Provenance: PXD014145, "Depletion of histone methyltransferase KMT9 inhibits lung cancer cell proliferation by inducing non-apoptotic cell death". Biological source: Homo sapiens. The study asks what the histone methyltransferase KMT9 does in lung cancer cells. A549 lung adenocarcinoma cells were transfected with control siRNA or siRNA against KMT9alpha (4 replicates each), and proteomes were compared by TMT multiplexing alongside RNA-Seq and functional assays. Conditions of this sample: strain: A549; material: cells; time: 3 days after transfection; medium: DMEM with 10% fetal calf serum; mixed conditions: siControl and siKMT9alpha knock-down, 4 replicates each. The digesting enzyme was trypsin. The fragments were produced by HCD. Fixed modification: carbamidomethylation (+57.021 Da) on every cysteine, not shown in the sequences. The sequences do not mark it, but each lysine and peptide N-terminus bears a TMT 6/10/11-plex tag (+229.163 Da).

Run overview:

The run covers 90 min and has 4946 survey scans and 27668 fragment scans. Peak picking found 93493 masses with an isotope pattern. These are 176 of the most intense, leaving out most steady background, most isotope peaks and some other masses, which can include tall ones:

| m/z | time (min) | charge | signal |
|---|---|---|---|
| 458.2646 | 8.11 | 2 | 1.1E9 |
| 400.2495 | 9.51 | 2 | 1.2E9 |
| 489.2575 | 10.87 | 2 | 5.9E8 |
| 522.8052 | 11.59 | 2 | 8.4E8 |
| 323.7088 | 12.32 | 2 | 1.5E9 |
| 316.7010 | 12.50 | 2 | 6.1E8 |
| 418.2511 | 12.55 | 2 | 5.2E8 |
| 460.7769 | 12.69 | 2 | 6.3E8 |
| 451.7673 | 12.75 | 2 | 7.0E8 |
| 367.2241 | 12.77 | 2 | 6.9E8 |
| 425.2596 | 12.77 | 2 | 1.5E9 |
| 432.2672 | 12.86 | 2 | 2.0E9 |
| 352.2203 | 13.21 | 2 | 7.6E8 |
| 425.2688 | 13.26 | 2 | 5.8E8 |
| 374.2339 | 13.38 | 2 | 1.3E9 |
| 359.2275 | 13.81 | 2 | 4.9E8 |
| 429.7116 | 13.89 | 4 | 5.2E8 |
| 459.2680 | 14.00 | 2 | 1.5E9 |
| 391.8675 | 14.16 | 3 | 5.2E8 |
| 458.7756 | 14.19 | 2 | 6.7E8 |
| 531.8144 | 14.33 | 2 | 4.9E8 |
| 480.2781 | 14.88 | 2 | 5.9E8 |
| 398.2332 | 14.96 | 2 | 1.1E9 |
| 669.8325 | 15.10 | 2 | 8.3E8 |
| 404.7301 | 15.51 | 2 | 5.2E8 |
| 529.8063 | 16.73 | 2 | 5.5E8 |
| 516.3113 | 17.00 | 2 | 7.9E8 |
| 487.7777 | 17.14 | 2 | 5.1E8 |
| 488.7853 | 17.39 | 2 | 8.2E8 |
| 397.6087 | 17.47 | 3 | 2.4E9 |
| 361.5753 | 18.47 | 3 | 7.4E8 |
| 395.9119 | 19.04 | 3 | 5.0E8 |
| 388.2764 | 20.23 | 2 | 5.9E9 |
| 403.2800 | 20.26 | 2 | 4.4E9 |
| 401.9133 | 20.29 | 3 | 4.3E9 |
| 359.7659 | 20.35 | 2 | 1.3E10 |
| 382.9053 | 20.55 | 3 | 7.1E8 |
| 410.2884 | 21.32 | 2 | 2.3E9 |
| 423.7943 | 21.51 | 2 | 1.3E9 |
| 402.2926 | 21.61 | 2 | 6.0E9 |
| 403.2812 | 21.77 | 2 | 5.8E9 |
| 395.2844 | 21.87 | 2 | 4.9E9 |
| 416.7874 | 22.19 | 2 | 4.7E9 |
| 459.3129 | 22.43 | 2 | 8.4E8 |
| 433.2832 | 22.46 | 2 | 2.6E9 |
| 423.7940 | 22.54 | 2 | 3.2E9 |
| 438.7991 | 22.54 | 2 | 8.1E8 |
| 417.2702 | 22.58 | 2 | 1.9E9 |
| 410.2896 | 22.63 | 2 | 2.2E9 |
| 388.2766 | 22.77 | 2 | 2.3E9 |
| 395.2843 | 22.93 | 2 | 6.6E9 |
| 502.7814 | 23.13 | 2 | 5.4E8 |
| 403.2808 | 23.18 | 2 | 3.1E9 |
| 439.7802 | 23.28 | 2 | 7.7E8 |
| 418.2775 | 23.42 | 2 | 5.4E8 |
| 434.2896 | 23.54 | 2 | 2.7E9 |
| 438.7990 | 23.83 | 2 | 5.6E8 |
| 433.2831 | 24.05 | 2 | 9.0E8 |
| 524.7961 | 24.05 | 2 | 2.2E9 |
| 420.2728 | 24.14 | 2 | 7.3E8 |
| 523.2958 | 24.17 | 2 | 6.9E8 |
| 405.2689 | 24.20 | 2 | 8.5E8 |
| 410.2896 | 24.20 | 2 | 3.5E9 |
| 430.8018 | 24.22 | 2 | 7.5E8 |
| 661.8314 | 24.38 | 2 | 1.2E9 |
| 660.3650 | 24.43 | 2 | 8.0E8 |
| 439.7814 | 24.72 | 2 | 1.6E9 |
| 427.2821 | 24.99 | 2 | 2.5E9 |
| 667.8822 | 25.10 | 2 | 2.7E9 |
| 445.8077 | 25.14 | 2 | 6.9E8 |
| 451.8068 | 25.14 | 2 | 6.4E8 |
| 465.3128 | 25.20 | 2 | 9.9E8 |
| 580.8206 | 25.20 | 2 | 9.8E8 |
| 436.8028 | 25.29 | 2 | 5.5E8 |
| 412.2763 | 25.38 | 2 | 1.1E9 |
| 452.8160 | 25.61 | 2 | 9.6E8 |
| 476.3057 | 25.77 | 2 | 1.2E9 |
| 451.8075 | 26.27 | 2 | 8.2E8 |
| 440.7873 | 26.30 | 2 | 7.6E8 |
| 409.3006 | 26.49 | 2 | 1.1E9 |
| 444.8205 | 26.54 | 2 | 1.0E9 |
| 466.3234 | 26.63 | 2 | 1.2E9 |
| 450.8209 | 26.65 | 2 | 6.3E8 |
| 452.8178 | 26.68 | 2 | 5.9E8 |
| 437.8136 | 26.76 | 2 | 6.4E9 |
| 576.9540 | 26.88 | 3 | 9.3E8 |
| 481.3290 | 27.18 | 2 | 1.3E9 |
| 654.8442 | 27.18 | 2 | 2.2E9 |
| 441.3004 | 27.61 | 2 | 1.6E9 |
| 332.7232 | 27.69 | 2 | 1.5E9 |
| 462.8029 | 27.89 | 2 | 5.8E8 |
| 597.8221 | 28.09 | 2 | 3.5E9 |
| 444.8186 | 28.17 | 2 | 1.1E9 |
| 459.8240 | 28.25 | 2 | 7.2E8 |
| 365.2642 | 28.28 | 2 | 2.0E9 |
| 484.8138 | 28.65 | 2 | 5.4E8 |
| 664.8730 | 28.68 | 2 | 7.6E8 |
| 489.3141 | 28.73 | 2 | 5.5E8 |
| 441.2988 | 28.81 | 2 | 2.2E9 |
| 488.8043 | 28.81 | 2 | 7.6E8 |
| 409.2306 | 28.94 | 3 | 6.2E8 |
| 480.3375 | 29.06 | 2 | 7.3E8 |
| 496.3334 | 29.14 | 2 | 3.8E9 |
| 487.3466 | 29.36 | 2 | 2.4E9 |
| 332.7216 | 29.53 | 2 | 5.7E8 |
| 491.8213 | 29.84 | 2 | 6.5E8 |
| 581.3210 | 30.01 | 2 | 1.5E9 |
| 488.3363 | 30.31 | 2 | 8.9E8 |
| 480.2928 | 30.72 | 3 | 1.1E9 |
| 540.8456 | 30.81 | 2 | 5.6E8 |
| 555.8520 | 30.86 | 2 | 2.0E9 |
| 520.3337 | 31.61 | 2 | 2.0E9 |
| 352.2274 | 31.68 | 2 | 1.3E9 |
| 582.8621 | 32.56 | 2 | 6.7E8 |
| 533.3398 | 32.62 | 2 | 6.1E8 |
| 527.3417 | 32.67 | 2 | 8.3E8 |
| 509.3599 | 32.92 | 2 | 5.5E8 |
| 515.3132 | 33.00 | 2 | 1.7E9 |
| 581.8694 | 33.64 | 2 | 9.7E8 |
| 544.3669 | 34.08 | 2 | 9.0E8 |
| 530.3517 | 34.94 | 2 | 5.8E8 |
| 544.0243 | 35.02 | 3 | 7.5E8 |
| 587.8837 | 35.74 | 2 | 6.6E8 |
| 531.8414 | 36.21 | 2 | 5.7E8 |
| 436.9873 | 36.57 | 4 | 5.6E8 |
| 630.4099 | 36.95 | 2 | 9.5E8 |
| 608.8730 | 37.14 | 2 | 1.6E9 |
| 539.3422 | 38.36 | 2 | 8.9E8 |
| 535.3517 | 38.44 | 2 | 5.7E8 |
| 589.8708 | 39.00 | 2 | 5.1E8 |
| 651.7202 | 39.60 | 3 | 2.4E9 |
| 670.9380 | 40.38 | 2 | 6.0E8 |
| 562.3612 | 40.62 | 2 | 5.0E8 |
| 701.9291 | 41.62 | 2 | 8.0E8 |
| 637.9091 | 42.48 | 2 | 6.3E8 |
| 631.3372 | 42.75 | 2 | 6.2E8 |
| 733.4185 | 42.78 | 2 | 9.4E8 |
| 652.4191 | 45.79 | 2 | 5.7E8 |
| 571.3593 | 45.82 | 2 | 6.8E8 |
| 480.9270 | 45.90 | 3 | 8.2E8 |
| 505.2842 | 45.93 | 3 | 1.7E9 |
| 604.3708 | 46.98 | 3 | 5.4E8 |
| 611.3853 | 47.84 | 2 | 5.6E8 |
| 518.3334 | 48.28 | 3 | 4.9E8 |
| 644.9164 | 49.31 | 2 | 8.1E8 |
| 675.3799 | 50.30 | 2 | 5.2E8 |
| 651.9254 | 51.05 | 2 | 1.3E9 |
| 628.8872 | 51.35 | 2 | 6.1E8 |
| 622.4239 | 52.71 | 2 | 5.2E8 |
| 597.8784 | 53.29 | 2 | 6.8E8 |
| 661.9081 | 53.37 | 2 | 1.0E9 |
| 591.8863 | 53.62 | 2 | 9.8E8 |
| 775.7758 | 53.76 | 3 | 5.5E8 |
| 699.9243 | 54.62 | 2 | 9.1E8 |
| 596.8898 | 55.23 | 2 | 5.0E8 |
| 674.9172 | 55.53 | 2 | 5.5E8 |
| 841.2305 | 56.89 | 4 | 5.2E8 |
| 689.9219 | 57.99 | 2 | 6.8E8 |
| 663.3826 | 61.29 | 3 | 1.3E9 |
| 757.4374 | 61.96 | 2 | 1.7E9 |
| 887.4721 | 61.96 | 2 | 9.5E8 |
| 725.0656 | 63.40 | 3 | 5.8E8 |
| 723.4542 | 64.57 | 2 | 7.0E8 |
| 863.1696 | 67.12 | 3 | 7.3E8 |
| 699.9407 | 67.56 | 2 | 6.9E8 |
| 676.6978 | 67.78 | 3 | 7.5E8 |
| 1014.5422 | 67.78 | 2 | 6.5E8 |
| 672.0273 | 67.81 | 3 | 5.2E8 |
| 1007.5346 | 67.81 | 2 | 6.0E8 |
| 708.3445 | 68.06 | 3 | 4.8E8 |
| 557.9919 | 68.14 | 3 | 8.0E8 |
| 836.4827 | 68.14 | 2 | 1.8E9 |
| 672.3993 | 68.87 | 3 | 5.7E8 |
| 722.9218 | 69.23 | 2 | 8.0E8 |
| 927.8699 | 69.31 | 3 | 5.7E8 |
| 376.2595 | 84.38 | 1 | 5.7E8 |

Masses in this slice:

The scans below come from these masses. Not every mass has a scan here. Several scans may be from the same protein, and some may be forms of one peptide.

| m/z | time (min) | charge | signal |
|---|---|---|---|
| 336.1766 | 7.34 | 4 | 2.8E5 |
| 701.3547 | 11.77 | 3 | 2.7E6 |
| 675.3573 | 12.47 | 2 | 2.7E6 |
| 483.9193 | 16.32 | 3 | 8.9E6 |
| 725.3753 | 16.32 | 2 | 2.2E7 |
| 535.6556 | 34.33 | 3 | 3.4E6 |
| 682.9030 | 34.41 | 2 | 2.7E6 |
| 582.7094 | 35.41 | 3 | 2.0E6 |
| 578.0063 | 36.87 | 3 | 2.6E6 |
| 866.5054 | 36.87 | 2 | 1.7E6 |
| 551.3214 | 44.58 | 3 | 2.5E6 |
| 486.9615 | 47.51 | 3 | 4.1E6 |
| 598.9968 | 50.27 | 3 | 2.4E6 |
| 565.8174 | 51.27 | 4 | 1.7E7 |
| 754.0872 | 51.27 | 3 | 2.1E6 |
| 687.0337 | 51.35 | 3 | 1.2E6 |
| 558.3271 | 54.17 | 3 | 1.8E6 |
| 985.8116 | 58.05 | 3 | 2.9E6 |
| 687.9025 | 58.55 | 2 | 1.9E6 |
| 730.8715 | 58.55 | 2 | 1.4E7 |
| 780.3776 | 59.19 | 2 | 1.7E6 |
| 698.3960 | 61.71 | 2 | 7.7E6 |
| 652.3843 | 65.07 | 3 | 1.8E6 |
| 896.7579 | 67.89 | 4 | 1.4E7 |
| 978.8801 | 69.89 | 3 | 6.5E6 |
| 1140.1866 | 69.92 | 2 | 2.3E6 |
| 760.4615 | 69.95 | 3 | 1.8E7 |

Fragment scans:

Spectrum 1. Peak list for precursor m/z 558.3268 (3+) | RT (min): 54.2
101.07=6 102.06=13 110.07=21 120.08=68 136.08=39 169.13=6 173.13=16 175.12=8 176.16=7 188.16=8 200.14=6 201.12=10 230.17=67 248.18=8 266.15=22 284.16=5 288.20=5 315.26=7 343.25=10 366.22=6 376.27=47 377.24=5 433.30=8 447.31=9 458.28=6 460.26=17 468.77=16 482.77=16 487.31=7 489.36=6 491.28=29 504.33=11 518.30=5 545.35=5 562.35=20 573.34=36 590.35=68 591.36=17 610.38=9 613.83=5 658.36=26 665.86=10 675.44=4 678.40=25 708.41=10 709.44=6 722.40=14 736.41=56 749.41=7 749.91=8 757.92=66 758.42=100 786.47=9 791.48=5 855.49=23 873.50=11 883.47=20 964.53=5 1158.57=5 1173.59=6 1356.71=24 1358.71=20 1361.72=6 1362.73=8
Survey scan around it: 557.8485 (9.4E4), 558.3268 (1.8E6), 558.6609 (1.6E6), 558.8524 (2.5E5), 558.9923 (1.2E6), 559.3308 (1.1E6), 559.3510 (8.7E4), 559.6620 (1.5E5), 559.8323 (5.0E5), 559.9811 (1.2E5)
Peptide call: LGQALTEVYAK + a sodium ion in place of a proton (+21.982 Da) (site open) (confidence 40%)
From: Vigilin (HDLBP, Q00341), if the peptide is right
Peak labels: 101.07 (imm. Q), 136.08 (imm. Y), 230.17 (intact tag), 315.26 (a1), 343.25 (b1), 376.27 (y1), 447.31 (y2), 610.38 (y3), 665.86 (y10++), 709.44 (y4), 964.53 (b7)

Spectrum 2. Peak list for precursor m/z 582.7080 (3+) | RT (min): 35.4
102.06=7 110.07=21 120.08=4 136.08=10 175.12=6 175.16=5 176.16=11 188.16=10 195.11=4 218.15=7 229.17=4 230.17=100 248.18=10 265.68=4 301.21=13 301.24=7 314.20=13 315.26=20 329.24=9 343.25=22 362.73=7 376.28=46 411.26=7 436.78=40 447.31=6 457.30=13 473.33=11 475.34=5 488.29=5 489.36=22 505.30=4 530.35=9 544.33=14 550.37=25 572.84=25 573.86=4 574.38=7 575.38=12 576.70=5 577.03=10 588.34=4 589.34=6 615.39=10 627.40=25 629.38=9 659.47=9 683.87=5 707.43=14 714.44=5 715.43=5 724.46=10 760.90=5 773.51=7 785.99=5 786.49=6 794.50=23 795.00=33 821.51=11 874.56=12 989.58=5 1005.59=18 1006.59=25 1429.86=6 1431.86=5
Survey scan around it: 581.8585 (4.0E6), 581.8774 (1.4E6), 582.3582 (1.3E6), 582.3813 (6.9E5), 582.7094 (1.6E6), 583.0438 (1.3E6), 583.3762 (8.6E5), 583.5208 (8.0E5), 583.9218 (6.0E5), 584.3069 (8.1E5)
Peptide call: VKADTNGIIK (confidence 99%)
From: ATP-dependent RNA helicase DDX19A (DDX19A, Q9NUU7)
Peak labels: 230.17 (intact tag), 301.24 (a1), 329.24 (b1), 376.28 (y1), 436.78 (b4++), 489.36 (y2), 544.33 (b6++), 572.84 (b7++), 576.70 (precursor-H2O+++), 577.03 (precursor-NH3+++), 629.38 (b8++), 659.47 (y4), 773.51 (y5), 874.56 (y6), 989.58 (y7)

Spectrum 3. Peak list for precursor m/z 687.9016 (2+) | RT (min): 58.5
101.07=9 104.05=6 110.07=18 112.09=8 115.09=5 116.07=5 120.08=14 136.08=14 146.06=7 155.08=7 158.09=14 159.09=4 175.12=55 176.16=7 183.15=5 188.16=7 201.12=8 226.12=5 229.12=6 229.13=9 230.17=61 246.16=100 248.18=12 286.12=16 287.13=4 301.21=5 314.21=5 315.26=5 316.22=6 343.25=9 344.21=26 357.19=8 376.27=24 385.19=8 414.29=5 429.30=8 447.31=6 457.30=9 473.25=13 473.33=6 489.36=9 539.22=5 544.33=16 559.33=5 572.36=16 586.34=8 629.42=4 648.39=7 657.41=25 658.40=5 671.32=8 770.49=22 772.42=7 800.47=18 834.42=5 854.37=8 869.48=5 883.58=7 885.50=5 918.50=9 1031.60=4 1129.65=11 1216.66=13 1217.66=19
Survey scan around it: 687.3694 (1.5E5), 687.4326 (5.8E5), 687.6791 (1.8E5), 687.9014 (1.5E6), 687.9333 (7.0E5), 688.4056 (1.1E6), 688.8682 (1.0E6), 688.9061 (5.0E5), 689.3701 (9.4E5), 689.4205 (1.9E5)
Peptide call: NISLIIMDAR (confidence 99%)
From: Ubiquitin carboxyl-terminal hydrolase 8 (USP8, P40818)
Peak labels: 104.05 (imm. M), 112.09 (imm. R-NH3), 158.09 (y1-NH3), 175.12 (y1), 201.12 (internal IS), 229.13 (y2-NH3), 230.17 (intact tag), 246.16 (y2), 314.21 (internal ISL), 316.22 (a1), 344.21 (b1), 429.30 (a2), 457.30 (b2), 544.33 (b3), 629.42 (a4), 657.41 (b4), 770.49 (b5), 883.58 (b6), 918.50 (y8), 1031.60 (y9), 1129.65 (b8)

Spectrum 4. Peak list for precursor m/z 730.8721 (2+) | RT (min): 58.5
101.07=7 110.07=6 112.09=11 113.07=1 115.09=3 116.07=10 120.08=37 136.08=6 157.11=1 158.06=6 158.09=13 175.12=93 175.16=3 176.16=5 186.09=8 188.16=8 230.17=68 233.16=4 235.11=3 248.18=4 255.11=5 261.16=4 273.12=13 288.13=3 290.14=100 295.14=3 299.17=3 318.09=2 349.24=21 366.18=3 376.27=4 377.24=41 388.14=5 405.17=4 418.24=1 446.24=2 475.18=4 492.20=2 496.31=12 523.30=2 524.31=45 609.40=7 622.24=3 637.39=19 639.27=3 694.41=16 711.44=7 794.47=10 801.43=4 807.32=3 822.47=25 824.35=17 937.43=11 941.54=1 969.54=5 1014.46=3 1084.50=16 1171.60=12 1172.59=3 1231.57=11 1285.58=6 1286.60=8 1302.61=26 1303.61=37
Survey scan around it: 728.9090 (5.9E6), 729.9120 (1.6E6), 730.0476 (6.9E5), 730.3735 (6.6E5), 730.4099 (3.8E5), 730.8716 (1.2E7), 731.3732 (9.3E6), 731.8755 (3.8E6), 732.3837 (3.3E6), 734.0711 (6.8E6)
Peptide call: FFIGQFSDDR (confidence 99%)
From: DNA mismatch repair protein Msh6 (MSH6, P52701)
Peak labels: 101.07 (imm. Q), 112.09 (imm. R-NH3), 120.08 (imm. F), 157.11 (y1-H2O), 158.09 (y1-NH3), 175.12 (y1), 186.09 (internal GQ), 230.17 (intact tag), 233.16 (internal FI-CO), 235.11 (internal FS), 261.16 (internal FI), 273.12 (y2-NH3), 290.14 (y2), 299.17 (internal IGQ), 318.09 (internal SDD), 349.24 (a1), 377.24 (b1), 388.14 (y3-NH3), 405.17 (y3), 446.24 (internal FIGQ), 475.18 (y4-NH3), 492.20 (y4), 496.31 (a2), 524.31 (b2), 609.40 (a3), 622.24 (y5-NH3), 637.39 (b3), 639.27 (y5), 694.41 (b4), 794.47 (a5), 807.32 (y7-NH3), 822.47 (b5), 824.35 (y7), 937.43 (y8), 941.54 (a6), 969.54 (b6), 1084.50 (y9), 1171.60 (b8)

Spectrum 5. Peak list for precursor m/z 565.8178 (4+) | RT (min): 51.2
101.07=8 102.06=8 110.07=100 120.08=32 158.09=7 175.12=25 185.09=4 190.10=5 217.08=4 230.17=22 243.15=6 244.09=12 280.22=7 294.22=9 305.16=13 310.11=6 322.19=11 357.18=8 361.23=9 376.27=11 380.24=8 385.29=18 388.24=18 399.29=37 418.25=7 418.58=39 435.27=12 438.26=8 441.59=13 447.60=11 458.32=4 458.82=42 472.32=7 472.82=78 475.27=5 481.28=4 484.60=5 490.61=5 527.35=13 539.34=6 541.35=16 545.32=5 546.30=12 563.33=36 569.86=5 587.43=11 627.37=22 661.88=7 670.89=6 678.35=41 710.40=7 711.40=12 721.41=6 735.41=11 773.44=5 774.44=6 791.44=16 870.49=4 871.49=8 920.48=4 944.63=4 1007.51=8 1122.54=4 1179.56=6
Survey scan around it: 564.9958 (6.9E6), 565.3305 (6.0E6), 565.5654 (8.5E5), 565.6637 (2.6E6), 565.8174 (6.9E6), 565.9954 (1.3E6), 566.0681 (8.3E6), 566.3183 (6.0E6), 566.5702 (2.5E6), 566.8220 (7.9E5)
Peptide call: KPLFHGDSEIDQLFR (confidence 99%)
From: Cyclin-dependent kinase 1 (CDK1, P06493)
Peak labels: 101.07 (imm. Q), 102.06 (imm. E), 110.07 (imm. H), 120.08 (imm. F), 158.09 (y1-NH3), 175.12 (y1), 217.08 (internal SE), 230.17 (intact tag), 244.09 (internal DQ), 294.22 (b1++), 305.16 (y2-NH3), 310.11 (internal HGD), 322.19 (y2), 357.18 (internal IDQ), 361.23 (b5+++), 380.24 (b6+++), 399.29 (b3++), 418.25 (y3-NH3), 418.58 (b7+++), 435.27 (y3), 447.60 (b8+++), 472.82 (b4++), 490.61 (b9+++), 541.35 (b5++), 545.32 (y4-H2O), 546.30 (y4-NH3), 563.33 (y4), 569.86 (b6++), 587.43 (b1), 627.37 (b7++), 661.88 (b8-H2O++), 670.89 (b8++), 678.35 (y5), 735.41 (b9++), 791.44 (y6), 920.48 (y7), 944.63 (b4), 1007.51 (y8), 1122.54 (y9), 1179.56 (y10)

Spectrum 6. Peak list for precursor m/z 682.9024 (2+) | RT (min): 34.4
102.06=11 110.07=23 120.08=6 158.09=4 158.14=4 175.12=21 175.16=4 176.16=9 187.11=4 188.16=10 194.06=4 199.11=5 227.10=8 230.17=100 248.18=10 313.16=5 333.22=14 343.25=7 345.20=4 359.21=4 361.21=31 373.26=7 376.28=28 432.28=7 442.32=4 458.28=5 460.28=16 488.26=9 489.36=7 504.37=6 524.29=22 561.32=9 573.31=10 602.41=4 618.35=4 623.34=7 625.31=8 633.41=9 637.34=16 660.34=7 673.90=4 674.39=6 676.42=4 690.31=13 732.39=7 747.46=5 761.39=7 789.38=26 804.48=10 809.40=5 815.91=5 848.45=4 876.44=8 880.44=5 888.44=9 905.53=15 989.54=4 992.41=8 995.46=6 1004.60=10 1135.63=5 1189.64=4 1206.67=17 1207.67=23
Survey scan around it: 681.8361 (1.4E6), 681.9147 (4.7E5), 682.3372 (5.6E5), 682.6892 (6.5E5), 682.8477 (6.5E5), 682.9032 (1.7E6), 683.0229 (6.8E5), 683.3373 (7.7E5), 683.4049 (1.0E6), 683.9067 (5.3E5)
Peptide call: MVTGNGSLK (confidence 99%)
From: DNA mismatch repair protein Msh6 (MSH6, P52701)
Peak labels: 230.17 (intact tag), 333.22 (a1), 361.21 (b1), 376.28 (y1), 432.28 (a2), 460.28 (b2), 489.36 (y2), 561.32 (b3), 618.35 (b4), 633.41 (y4), 673.90 (precursor-H2O++), 674.39 (precursor-NH3++), 732.39 (b5), 747.46 (y5), 804.48 (y6), 848.45 (a7), 876.44 (b7), 905.53 (y7), 989.54 (b8), 1004.60 (y8)

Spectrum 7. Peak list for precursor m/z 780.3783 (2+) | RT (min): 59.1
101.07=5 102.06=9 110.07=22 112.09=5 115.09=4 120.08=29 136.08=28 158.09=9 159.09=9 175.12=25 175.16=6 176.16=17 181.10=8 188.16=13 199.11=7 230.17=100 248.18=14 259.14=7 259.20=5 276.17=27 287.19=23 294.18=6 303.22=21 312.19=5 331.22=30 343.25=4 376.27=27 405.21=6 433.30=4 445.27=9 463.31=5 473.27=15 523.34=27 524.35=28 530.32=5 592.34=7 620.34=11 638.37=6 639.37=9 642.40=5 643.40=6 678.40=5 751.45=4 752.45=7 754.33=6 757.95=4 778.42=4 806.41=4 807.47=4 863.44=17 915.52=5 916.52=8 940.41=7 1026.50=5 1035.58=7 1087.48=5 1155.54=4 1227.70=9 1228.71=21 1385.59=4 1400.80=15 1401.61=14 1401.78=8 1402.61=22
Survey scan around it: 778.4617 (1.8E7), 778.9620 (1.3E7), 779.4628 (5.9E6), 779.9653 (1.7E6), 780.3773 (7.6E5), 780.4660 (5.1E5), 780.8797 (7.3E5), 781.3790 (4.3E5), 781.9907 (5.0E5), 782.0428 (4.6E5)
Peptide call: GWFWGYEETR (confidence 99%)
From: GDP-fucose protein O-fucosyltransferase 2 (POFUT2, Q9Y2G5)
Peak labels: 102.06 (imm. E), 112.09 (imm. R-NH3), 120.08 (imm. F), 136.08 (imm. Y), 158.09 (y1-NH3), 159.09 (imm. W), 175.12 (y1), 230.17 (intact tag), 259.14 (y2-NH3), 259.20 (a1), 276.17 (y2), 287.19 (b1), 405.21 (y3), 445.27 (a2), 473.27 (b2), 592.34 (a3), 620.34 (b3), 754.33 (y6), 778.42 (a4), 806.41 (b4), 863.44 (b5), 940.41 (y7), 1026.50 (b6), 1087.48 (y8), 1155.54 (b7)

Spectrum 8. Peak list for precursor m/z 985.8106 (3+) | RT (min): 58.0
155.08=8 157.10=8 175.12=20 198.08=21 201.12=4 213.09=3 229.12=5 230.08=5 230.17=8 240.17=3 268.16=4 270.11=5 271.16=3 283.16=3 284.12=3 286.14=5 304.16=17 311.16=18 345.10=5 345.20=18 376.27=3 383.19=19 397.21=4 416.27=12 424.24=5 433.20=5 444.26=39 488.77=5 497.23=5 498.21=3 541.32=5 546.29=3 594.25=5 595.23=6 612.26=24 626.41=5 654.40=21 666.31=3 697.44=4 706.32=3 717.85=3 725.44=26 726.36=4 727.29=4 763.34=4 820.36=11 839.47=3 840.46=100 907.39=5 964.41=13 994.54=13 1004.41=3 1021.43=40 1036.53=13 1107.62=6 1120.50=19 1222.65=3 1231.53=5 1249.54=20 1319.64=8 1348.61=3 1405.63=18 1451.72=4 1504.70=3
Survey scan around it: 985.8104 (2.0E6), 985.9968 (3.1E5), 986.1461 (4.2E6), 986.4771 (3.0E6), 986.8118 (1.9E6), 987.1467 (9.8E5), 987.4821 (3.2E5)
Peptide call: DVPLADPGLDNDVGVEVGGSGGCLEER (confidence 99%)
From: Mid1-interacting protein 1 (MID1IP1, Q9NPA3)
Peak labels: 155.08 (internal PG), 157.10 (internal VG), 175.12 (y1), 201.12 (internal LD-CO), 213.09 (internal DP), 229.12 (internal LD), 230.08 (internal DN), 230.17 (intact tag), 268.16 (internal PGL), 270.11 (internal DPG), 284.12 (internal ADP), 286.14 (internal GLD), 304.16 (y2), 345.10 (internal DND), 345.20 (b1), 383.19 (internal DPGL), 397.21 (internal PLAD), 416.27 (a2), 433.20 (y3), 444.26 (b2), 497.23 (internal PGLDN), 541.32 (b3), 546.29 (y4), 612.26 (internal PGLDND), 626.41 (a4), 654.40 (b4), 697.44 (a5), 706.32 (y5), 725.44 (b5), 763.34 (y6), 820.36 (y7), 840.46 (b6), 907.39 (y8), 964.41 (y9), 994.54 (b8), 1004.41 (y10-NH3), 1021.43 (y10), 1107.62 (b9), 1120.50 (y11), 1222.65 (b10), 1231.53 (y12-H2O), 1249.54 (y12), 1348.61 (y13), 1405.63 (y14), 1451.72 (b12), 1504.70 (y15)

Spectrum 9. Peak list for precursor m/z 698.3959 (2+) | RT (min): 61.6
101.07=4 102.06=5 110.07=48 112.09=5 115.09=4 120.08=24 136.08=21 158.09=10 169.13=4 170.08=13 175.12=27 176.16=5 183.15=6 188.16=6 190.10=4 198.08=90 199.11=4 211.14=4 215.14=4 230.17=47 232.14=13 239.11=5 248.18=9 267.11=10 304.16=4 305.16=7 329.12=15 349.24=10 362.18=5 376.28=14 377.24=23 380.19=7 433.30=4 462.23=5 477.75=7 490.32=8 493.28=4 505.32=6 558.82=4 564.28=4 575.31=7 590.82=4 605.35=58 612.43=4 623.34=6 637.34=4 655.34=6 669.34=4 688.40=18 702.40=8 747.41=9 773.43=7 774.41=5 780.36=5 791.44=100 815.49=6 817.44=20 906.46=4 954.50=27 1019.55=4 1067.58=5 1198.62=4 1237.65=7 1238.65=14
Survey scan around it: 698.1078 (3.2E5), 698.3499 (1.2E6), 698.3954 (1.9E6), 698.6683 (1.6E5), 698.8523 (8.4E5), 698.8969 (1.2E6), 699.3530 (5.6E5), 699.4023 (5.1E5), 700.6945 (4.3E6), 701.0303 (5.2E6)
Peptide call: FLDPITGTFR (confidence 99%)
From: Ubiquitin carboxyl-terminal hydrolase 8 (USP8, P40818)
Peak labels: 112.09 (imm. R-NH3), 120.08 (imm. F), 158.09 (y1-NH3), 175.12 (y1), 230.17 (intact tag), 305.16 (y2-NH3), 349.24 (a1), 377.24 (b1), 490.32 (b2), 564.28 (y5-NH3), 605.35 (b3), 702.40 (b4), 773.43 (y7-H2O), 774.41 (y7-NH3), 791.44 (y7), 815.49 (b5), 906.46 (y8), 1019.55 (y9)

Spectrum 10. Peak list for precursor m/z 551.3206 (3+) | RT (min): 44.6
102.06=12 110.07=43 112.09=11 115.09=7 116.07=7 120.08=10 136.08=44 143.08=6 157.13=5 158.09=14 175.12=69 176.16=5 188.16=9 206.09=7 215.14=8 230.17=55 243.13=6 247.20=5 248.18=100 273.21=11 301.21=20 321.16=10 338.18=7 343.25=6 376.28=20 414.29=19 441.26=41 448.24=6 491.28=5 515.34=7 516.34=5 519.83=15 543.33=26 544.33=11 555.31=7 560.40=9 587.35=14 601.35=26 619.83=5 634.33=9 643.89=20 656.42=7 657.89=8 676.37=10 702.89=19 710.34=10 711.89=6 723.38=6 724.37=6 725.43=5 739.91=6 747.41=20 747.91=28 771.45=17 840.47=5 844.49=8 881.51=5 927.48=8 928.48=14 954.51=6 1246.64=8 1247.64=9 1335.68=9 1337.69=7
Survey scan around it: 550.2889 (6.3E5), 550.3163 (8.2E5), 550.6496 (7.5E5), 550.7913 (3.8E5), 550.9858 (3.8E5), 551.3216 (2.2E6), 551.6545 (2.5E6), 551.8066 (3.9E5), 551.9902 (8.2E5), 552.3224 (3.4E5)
Peptide call: unassigned

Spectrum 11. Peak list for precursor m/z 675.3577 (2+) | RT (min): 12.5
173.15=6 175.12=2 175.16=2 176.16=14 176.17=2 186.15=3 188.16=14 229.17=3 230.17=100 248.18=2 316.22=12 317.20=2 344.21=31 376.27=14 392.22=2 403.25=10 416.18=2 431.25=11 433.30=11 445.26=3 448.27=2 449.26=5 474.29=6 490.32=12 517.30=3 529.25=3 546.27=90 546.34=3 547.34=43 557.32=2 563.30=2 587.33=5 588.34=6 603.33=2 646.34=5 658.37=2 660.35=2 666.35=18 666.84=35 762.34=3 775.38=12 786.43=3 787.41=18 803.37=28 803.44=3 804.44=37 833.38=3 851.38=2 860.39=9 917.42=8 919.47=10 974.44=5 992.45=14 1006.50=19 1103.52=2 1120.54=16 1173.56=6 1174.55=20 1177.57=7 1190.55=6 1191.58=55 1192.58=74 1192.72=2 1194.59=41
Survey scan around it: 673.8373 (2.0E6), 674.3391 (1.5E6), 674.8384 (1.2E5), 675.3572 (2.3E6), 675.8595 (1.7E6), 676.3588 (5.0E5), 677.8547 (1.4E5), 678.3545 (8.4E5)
Peptide call: NSDQEGGGK (confidence 99%)
From: Serine/arginine repetitive matrix protein 1 (SRRM1, Q8IYB3)
Peak labels: 230.17 (intact tag), 316.22 (a1), 344.21 (b1), 376.27 (y1), 403.25 (a2), 431.25 (b2), 433.30 (y2), 490.32 (y3), 529.25 (b3-NH3), 546.27 (b3), 547.34 (y4), 658.37 (y5-H2O), 666.35 (precursor-H2O++), 666.84 (precursor-NH3++), 775.38 (a5), 786.43 (y6-H2O), 787.41 (y6-NH3), 803.37 (b5), 804.44 (y6), 860.39 (b6), 917.42 (b7), 919.47 (y7), 974.44 (b8), 1006.50 (y8)

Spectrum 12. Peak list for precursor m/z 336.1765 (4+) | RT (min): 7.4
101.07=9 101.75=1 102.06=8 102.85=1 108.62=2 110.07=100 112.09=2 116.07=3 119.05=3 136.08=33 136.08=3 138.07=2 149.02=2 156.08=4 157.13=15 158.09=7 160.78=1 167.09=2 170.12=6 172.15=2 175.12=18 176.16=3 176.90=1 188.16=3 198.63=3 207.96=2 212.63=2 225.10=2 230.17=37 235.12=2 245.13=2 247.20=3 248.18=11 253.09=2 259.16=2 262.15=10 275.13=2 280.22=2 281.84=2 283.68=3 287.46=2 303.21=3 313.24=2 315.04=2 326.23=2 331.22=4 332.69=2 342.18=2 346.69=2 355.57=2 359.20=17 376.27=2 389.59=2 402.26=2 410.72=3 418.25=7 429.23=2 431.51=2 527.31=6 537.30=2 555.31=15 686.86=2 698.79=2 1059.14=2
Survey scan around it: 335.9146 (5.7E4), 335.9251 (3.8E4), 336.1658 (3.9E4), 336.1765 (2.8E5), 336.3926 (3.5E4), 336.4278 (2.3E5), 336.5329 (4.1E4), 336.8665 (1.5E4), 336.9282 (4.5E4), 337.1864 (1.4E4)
Peptide call: TSHHQYPSR (confidence 99%)
From: Androgen-induced gene 1 protein (AIG1, Q9NVV5)
Peak labels: 101.07 (imm. Q), 110.07 (imm. H), 112.09 (imm. R-NH3), 136.08 (imm. Y), 158.09 (y1-NH3), 175.12 (y1), 225.10 (internal SH), 230.17 (intact tag), 245.13 (y2-NH3), 262.15 (y2), 275.13 (internal HH), 331.22 (b1), 342.18 (y3-NH3), 346.69 (b4++), 359.20 (y3), 410.72 (b5++), 418.25 (b2), 527.31 (a3), 537.30 (b3-H2O), 555.31 (b3)

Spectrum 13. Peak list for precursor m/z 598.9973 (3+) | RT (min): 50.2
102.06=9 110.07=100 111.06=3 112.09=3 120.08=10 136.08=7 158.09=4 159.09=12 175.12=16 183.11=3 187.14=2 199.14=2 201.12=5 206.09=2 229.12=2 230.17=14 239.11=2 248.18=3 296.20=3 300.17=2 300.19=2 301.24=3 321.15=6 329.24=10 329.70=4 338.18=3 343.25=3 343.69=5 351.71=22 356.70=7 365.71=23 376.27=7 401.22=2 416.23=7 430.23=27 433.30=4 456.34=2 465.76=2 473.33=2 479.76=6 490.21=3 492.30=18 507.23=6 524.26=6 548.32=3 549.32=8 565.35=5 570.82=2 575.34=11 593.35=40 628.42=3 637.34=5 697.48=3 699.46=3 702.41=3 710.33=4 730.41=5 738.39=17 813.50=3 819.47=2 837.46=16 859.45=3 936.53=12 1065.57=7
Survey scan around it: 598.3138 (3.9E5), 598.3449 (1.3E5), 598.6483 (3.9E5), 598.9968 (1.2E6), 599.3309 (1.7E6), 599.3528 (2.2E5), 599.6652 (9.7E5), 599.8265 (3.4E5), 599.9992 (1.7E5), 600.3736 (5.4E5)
Peptide call: VYTHEVVTLWYR (confidence 99%)
From: Cyclin-dependent kinase 1 (CDK1, P06493)
Peak labels: 102.06 (imm. E), 110.07 (imm. H), 112.09 (imm. R-NH3), 136.08 (imm. Y), 158.09 (y1-NH3), 159.09 (imm. W), 175.12 (y1), 183.11 (internal VT-H2O), 199.14 (internal VV), 201.12 (internal VT), 229.12 (internal EV), 230.17 (intact tag), 239.11 (internal TH), 300.17 (internal LW), 300.19 (internal VVT), 301.24 (a1), 321.15 (y2-NH3), 329.24 (b1), 338.18 (y2), 356.70 (b4-H2O++), 365.71 (b4++), 401.22 (internal TLW), 430.23 (b5++), 479.76 (b6++), 492.30 (b2), 507.23 (y3-NH3), 524.26 (y3), 565.35 (a3), 570.82 (b8-H2O++), 575.34 (b3-H2O), 593.35 (b3), 637.34 (y4), 702.41 (a4), 730.41 (b4), 738.39 (y5), 837.46 (y6), 859.45 (b5), 936.53 (y7), 1065.57 (y8)

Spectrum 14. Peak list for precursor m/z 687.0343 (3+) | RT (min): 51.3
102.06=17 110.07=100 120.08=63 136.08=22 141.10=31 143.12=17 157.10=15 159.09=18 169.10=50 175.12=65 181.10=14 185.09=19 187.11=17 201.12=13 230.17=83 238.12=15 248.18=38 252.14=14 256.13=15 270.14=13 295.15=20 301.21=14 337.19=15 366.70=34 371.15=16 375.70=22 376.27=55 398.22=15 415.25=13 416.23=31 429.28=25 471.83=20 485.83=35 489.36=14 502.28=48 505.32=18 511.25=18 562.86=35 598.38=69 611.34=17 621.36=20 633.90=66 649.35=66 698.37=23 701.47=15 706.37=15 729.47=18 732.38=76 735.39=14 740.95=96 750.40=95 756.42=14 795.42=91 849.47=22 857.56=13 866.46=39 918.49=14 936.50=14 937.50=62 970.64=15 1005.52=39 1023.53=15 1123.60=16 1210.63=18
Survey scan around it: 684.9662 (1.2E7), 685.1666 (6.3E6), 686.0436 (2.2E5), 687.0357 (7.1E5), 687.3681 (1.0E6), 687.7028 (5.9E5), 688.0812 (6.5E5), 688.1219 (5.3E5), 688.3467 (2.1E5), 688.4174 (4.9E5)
Peptide call: ANSFTVSSVAAPSWLHR (confidence 99%)
From: Vigilin (HDLBP, Q00341)
Peak labels: 110.07 (imm. H), 120.08 (imm. F), 141.10 (internal AP-CO), 157.10 (internal PS-CO), 159.09 (imm. W), 169.10 (internal AP), 175.12 (y1), 185.09 (internal PS), 187.11 (internal VS), 201.12 (internal TV), 230.17 (intact tag), 238.12 (internal APS-H2O), 256.13 (internal APS), 295.15 (y2-NH3), 301.21 (b1), 398.22 (y6++), 415.25 (b2), 502.28 (b3), 611.34 (y4), 621.36 (a4), 649.35 (b4), 698.37 (y5), 732.38 (b5-H2O), 750.40 (b5), 795.42 (y6), 849.47 (b6), 866.46 (y7), 918.49 (b7-H2O), 936.50 (b7), 937.50 (y8), 1005.52 (b8-H2O), 1023.53 (b8), 1123.60 (y10), 1210.63 (y11)

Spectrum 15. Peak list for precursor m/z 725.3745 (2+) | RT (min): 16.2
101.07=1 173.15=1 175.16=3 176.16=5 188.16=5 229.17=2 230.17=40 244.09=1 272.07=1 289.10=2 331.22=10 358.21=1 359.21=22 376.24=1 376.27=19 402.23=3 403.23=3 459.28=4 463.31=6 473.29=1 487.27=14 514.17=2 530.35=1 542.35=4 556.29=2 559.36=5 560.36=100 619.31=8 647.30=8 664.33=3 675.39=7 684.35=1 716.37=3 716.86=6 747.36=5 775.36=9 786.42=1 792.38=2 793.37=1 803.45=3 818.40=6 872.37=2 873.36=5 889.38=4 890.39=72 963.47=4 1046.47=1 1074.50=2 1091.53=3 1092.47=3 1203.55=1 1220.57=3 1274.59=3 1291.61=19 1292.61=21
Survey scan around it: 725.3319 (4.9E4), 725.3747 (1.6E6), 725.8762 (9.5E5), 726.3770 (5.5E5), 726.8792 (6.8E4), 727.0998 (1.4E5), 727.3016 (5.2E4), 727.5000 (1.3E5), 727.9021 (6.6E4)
Peptide call: EQCQDPSK (confidence 99%)
From: Nicastrin (NCSTN, Q92542)
Peak labels: 101.07 (imm. Q), 230.17 (intact tag), 244.09 (internal QD), 289.10 (internal QC), 331.22 (a1), 359.21 (b1), 376.27 (y1), 459.28 (a2), 463.31 (y2), 487.27 (b2), 542.35 (y3-H2O), 560.36 (y3), 619.31 (a3), 647.30 (b3), 675.39 (y4), 716.37 (precursor-H2O++), 716.86 (precursor-NH3++), 747.36 (a4), 775.36 (b4), 786.42 (y5-NH3), 803.45 (y5), 872.37 (b5-H2O), 873.36 (b5-NH3), 890.39 (b5), 963.47 (y6), 1091.53 (y7)

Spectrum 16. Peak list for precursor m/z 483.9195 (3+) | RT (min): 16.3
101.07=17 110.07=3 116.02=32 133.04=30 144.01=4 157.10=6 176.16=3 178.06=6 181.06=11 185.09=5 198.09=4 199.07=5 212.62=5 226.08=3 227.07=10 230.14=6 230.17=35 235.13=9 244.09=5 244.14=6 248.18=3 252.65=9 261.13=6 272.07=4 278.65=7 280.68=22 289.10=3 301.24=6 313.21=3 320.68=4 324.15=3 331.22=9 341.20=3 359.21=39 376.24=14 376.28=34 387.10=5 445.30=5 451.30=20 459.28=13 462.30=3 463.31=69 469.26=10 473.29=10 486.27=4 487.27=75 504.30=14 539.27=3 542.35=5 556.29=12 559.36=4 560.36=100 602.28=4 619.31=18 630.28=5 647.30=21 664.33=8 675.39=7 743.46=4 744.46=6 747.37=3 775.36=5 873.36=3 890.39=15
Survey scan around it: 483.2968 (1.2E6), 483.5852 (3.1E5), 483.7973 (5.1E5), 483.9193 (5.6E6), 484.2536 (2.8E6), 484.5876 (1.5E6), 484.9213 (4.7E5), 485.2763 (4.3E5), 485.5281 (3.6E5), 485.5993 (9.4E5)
Same neutral mass as scan 15, in a different charge state and at about the same time. Shared peaks include scan 15's b2, b3, b4, b5, y1, y2, y3 and y4.
Peptide call: EQCQDPSK (confidence 99%)
From: Nicastrin (NCSTN, Q92542)
Peak labels: 101.07 (imm. Q), 133.04 (imm. C(cam)), 157.10 (internal PS-CO), 185.09 (internal PS), 230.17 (intact tag), 244.09 (internal QD), 280.68 (y3++), 289.10 (internal QC), 331.22 (a1), 359.21 (b1), 376.28 (y1), 445.30 (y2-H2O), 459.28 (a2), 463.31 (y2), 469.26 (b2-H2O), 487.27 (b2), 542.35 (y3-H2O), 560.36 (y3), 619.31 (a3), 630.28 (b3-NH3), 647.30 (b3), 675.39 (y4), 747.37 (a4), 775.36 (b4), 873.36 (b5-NH3), 890.39 (b5)

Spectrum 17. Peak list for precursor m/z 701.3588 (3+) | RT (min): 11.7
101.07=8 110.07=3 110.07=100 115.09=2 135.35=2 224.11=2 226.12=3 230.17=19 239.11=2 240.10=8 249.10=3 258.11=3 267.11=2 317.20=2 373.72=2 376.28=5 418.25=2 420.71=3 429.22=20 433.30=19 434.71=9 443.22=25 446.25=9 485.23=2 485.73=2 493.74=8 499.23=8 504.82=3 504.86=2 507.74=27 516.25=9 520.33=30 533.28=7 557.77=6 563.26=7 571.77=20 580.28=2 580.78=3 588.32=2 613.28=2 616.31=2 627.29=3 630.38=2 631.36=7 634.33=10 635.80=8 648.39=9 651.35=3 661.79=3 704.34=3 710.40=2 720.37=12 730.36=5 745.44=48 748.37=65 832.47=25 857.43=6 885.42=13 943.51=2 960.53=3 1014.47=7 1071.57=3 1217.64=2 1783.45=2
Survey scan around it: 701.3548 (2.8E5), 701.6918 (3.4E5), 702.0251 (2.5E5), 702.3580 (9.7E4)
Peptide call: SESTNHEQQSPQSGK (confidence 99%)
From: Ubiquitin carboxyl-terminal hydrolase 8 (USP8, P40818)
Peak labels: 101.07 (imm. Q), 110.07 (imm. H), 226.12 (internal PQ), 230.17 (intact tag), 239.11 (internal HE-CO), 240.10 (internal EQ-H2O), 249.10 (internal HE-H2O), 258.11 (internal EQ), 267.11 (internal HE), 317.20 (b1), 376.28 (y1), 418.25 (a2), 433.30 (y2), 434.71 (b6-NH3++), 443.22 (b6++), 446.25 (b2), 499.23 (b7-NH3++), 507.74 (b7++), 520.33 (y3), 533.28 (b3), 563.26 (b8-NH3++), 571.77 (b8++), 616.31 (b4-H2O), 627.29 (b9-NH3++), 630.38 (y4-H2O), 631.36 (y4-NH3), 634.33 (b4), 635.80 (b9++), 648.39 (y4), 720.37 (a5), 730.36 (b5-H2O), 745.44 (y5), 748.37 (b5), 832.47 (y6), 857.43 (a6), 885.42 (b6), 943.51 (y7-NH3), 960.53 (y7), 1014.47 (b7), 1071.57 (y8-NH3), 1217.64 (y9)

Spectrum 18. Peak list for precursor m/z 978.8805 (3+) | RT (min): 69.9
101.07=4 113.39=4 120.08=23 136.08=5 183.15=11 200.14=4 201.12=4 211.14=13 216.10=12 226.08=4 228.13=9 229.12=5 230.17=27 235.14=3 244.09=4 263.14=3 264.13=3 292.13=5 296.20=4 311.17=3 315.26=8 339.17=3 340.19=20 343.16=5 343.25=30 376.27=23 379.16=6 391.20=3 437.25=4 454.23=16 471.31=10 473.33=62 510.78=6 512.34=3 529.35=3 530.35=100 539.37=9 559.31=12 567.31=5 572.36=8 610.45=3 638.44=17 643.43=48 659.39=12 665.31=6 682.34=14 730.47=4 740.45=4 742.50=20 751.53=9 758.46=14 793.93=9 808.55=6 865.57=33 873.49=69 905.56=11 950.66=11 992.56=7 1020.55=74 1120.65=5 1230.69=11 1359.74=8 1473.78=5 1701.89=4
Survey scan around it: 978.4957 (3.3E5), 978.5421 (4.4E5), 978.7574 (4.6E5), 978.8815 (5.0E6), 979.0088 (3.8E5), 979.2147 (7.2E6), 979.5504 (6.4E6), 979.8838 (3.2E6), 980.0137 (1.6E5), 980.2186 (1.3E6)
Peptide call: LQTSVDFPLENLDLSQYVIGPK (confidence 99%)
From: Ubiquitin carboxyl-terminal hydrolase 8 (USP8, P40818)
Peak labels: 101.07 (imm. Q), 120.08 (imm. F), 136.08 (imm. Y), 183.15 (internal PL-CO), 200.14 (internal NL-CO), 201.12 (internal LS), 211.14 (internal PL), 216.10 (internal SQ), 226.08 (internal EN-H2O), 228.13 (internal NL), 229.12 (internal LD), 230.17 (intact tag), 235.14 (internal YV-CO), 244.09 (internal EN), 263.14 (internal YV), 264.13 (internal QY-CO), 292.13 (internal QY), 315.26 (a1), 340.19 (internal PLE), 343.16 (internal NLD), 343.25 (b1), 376.27 (y1), 379.16 (internal SQY), 391.20 (internal QYV), 454.23 (internal PLEN), 471.31 (b2), 473.33 (y2), 512.34 (y3-H2O), 530.35 (y3), 567.31 (internal PLENL), 572.36 (b3), 643.43 (y4), 659.39 (b4), 682.34 (internal PLENLD), 730.47 (a5), 740.45 (b5-H2O), 742.50 (y5), 758.46 (b5), 873.49 (b6), 905.56 (y6), 992.56 (a7), 1020.55 (b7), 1120.65 (y8), 1230.69 (b9), 1359.74 (b10), 1473.78 (b11), 1701.89 (b13)

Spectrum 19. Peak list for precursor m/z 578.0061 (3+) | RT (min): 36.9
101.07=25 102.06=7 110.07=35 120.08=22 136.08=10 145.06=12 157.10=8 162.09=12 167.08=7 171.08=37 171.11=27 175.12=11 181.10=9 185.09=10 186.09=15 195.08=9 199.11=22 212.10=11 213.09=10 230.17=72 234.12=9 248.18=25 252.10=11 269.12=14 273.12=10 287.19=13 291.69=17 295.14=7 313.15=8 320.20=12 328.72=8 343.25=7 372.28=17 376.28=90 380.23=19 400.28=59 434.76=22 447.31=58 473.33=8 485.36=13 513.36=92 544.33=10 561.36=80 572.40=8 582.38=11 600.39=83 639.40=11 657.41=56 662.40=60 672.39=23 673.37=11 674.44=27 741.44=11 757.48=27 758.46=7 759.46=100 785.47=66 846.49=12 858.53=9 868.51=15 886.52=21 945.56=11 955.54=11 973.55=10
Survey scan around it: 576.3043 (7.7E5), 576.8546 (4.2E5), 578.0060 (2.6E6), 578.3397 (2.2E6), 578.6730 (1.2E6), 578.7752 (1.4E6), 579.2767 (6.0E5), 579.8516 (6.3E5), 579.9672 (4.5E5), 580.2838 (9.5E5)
Peptide call: GLLSGQTSPTNAK (confidence 99%)
From: BLOC-1-related complex subunit 5 (BORCS5, Q969J3)
Peak labels: 101.07 (imm. Q), 145.06 (internal SG), 157.10 (internal SP-CO), 167.08 (internal SP-H2O), 171.11 (internal PT-CO), 181.10 (internal PT-H2O), 185.09 (internal SP), 186.09 (internal GQ), 199.11 (internal PT), 230.17 (intact tag), 273.12 (internal SGQ), 287.19 (b1), 295.14 (internal PTN-H2O), 313.15 (internal PTN), 372.28 (a2), 376.28 (y1), 380.23 (y5++), 400.28 (b2), 447.31 (y2), 485.36 (a3), 513.36 (b3), 544.33 (y3-NH3), 561.36 (y3), 572.40 (a4), 582.38 (b4-H2O), 600.39 (b4), 639.40 (b5-H2O), 657.41 (b5), 662.40 (y4), 741.44 (y5-H2O), 757.48 (a6), 759.46 (y5), 785.47 (b6), 846.49 (y6), 858.53 (a7), 868.51 (b7-H2O), 886.52 (b7), 945.56 (a8), 955.54 (b8-H2O), 973.55 (b8)

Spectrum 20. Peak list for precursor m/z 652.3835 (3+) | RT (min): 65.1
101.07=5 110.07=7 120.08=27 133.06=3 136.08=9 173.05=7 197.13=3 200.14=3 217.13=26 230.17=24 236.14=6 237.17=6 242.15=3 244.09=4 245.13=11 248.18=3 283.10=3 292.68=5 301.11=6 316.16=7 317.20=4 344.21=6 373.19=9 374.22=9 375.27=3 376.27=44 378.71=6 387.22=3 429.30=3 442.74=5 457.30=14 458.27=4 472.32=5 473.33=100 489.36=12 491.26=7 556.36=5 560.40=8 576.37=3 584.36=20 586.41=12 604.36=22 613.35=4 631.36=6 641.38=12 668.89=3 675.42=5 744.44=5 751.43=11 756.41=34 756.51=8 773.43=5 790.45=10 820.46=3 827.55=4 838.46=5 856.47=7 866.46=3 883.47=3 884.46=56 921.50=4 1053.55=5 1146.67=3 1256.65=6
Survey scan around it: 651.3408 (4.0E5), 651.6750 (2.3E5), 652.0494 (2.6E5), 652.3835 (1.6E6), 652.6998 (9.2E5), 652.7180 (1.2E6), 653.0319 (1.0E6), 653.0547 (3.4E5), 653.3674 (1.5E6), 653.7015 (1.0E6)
Peptide call: SGPLGDQPFAGLLPK (confidence 99%)
From: Mitochondrial mRNA pseudouridine synthase RPUSD3 (RPUSD3, Q6P087)
Peak labels: 101.07 (imm. Q), 120.08 (imm. F), 173.05 (internal GD), 217.13 (internal PF-CO), 230.17 (intact tag), 237.17 (y2++), 242.15 (internal AGL), 244.09 (internal DQ), 245.13 (internal PF), 301.11 (internal GDQ), 316.16 (internal PFA), 317.20 (b1), 373.19 (internal QPF), 374.22 (b2), 376.27 (y1), 473.33 (y2), 556.36 (a4), 584.36 (b4), 586.41 (y3), 641.38 (b5), 756.41 (b6), 756.51 (y5), 827.55 (y6), 856.47 (a7), 866.46 (b7-H2O), 884.46 (b7), 1256.65 (b11)

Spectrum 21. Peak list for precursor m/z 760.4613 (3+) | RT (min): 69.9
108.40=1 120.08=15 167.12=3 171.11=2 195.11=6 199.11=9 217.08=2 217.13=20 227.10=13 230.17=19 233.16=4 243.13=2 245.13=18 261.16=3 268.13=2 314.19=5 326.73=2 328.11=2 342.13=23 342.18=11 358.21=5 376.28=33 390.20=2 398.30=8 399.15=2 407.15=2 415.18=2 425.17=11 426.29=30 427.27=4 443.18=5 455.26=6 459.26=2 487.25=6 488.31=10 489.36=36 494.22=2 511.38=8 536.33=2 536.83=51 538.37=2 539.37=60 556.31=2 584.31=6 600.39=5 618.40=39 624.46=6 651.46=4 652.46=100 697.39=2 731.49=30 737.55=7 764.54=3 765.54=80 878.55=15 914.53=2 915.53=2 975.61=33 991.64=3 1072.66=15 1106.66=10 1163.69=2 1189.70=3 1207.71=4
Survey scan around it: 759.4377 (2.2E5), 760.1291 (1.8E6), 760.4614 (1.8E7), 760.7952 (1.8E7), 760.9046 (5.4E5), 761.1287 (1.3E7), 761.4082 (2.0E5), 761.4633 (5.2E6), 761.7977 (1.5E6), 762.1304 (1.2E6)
Peptide call: PVILLPEDTPPFLELK (confidence 99%)
From: DNA mismatch repair protein Msh6 (MSH6, P52701)
Peak labels: 120.08 (imm. F), 167.12 (internal PP-CO), 171.11 (internal TP-CO), 195.11 (internal PP), 199.11 (internal TP), 217.08 (internal DT), 217.13 (internal PF-CO), 227.10 (internal PE), 230.17 (intact tag), 233.16 (internal FL-CO), 243.13 (internal LE), 245.13 (internal PF), 261.16 (internal FL), 342.13 (internal PED), 342.18 (internal PPF), 358.21 (internal PFL), 376.28 (y1), 390.20 (internal FLE), 398.30 (a2), 426.29 (b2), 443.18 (internal PEDT), 455.26 (internal PPFL), 487.25 (internal PFLE), 488.31 (y6++), 489.36 (y2), 511.38 (a3), 536.83 (y7++), 539.37 (b3), 584.31 (internal PPFLE), 600.39 (y3-H2O), 618.40 (y3), 624.46 (a4), 652.46 (b4), 697.39 (internal PPFLEL), 731.49 (y4), 737.55 (a5), 765.54 (b5), 878.55 (y5), 975.61 (y6), 991.64 (b7), 1072.66 (y7), 1106.66 (b8), 1189.70 (b9-H2O), 1207.71 (b9)

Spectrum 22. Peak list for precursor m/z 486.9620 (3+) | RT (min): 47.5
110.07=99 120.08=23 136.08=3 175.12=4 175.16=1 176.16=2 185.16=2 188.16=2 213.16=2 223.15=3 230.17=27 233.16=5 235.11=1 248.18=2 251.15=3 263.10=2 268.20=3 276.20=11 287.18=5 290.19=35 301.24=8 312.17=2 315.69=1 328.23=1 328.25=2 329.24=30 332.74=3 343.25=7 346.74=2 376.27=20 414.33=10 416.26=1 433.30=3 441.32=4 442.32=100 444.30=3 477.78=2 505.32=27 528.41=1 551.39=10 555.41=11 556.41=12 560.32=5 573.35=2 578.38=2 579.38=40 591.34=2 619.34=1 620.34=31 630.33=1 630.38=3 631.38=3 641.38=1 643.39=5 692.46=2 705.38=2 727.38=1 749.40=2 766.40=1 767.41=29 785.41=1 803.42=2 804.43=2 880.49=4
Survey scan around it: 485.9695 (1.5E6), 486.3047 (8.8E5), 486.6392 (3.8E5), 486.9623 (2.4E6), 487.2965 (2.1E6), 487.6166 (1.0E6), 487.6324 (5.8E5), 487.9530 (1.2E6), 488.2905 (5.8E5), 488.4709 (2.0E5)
Peptide call: VIHLFDEK (confidence 99%)
From: Translation initiation factor IF-3, mitochondrial (MTIF3, Q9H2K0)
Peak labels: 110.07 (imm. H), 120.08 (imm. F), 223.15 (internal IH-CO), 230.17 (intact tag), 235.11 (internal FD-CO), 251.15 (internal IH), 263.10 (internal FD), 290.19 (b3++), 301.24 (a1), 329.24 (b1), 346.74 (b4++), 376.27 (y1), 414.33 (a2), 442.32 (b2), 477.78 (b6++), 505.32 (y2), 551.39 (a3), 579.38 (b3), 620.34 (y3), 692.46 (b4), 749.40 (y4-H2O), 767.41 (y4), 880.49 (y5)

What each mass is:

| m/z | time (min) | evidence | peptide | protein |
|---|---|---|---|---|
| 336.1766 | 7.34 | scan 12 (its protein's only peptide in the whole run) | TSHHQYPSR | AIG1 (rests on one peptide) |
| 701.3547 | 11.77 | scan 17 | SESTNHEQQSPQSGK | USP8 |
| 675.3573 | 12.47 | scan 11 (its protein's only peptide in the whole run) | NSDQEGGGK | SRRM1 (rests on one peptide) |
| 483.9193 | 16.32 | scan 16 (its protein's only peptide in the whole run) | EQCQDPSK | NCSTN (rests on one peptide) |
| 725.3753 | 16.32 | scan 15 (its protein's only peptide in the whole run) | EQCQDPSK | NCSTN (rests on one peptide) |
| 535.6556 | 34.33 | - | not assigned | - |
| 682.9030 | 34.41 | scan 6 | MVTGNGSLK | MSH6 |
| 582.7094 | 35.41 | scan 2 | VKADTNGIIK | DDX19A |
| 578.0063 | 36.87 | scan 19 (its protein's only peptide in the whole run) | GLLSGQTSPTNAK | BORCS5 (rests on one peptide) |
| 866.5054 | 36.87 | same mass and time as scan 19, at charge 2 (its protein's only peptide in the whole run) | GLLSGQTSPTNAK | BORCS5 (rests on one peptide) |
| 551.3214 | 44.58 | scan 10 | not assigned | - |
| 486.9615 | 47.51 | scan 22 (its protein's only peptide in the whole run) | VIHLFDEK | MTIF3 (rests on one peptide) |
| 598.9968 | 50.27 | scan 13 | VYTHEVVTLWYR | CDK1 |
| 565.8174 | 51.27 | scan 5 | KPLFHGDSEIDQLFR | CDK1 |
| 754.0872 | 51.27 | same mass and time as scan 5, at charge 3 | KPLFHGDSEIDQLFR | CDK1 |
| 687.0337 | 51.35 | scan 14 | ANSFTVSSVAAPSWLHR | HDLBP |
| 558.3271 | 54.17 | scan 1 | LGQALTEVYAK plus a sodium ion in place of a proton (+21.982 Da), site not determined (only a guess) | HDLBP, if the peptide is right |
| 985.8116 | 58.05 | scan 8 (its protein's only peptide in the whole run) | DVPLADPGLDNDVGVEVGGSGGCLEER | MID1IP1 (rests on one peptide) |
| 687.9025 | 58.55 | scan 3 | NISLIIMDAR | USP8 |
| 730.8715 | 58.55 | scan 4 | FFIGQFSDDR | MSH6 |
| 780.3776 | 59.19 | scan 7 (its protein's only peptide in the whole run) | GWFWGYEETR | POFUT2 (rests on one peptide) |
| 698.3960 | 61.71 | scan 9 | FLDPITGTFR | USP8 |
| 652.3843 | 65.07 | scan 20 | SGPLGDQPFAGLLPK | RPUSD3 |
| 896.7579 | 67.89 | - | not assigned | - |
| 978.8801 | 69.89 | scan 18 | LQTSVDFPLENLDLSQYVIGPK | USP8 |
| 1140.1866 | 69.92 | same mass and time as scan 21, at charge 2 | PVILLPEDTPPFLELK | MSH6 |
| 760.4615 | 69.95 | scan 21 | PVILLPEDTPPFLELK | MSH6 |

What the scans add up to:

- Scans 3, 9, 17 and 18: 4 peptides of Ubiquitin carboxyl-terminal hydrolase 8 (USP8, P40818). These scans cover residues 196-205, 425-439, 658-667 and 1024-1045 of its 1118 residues.
- Scans 4, 6 and 21: 3 peptides of DNA mismatch repair protein Msh6 (MSH6, P52701). These scans cover residues 303-311, 568-577 and 1077-1092 of its 1360 residues.
- Scans 5 and 13: 2 peptides of Cyclin-dependent kinase 1 (CDK1, P06493). These scans cover residues 159-170 and 201-215 of its 297 residues.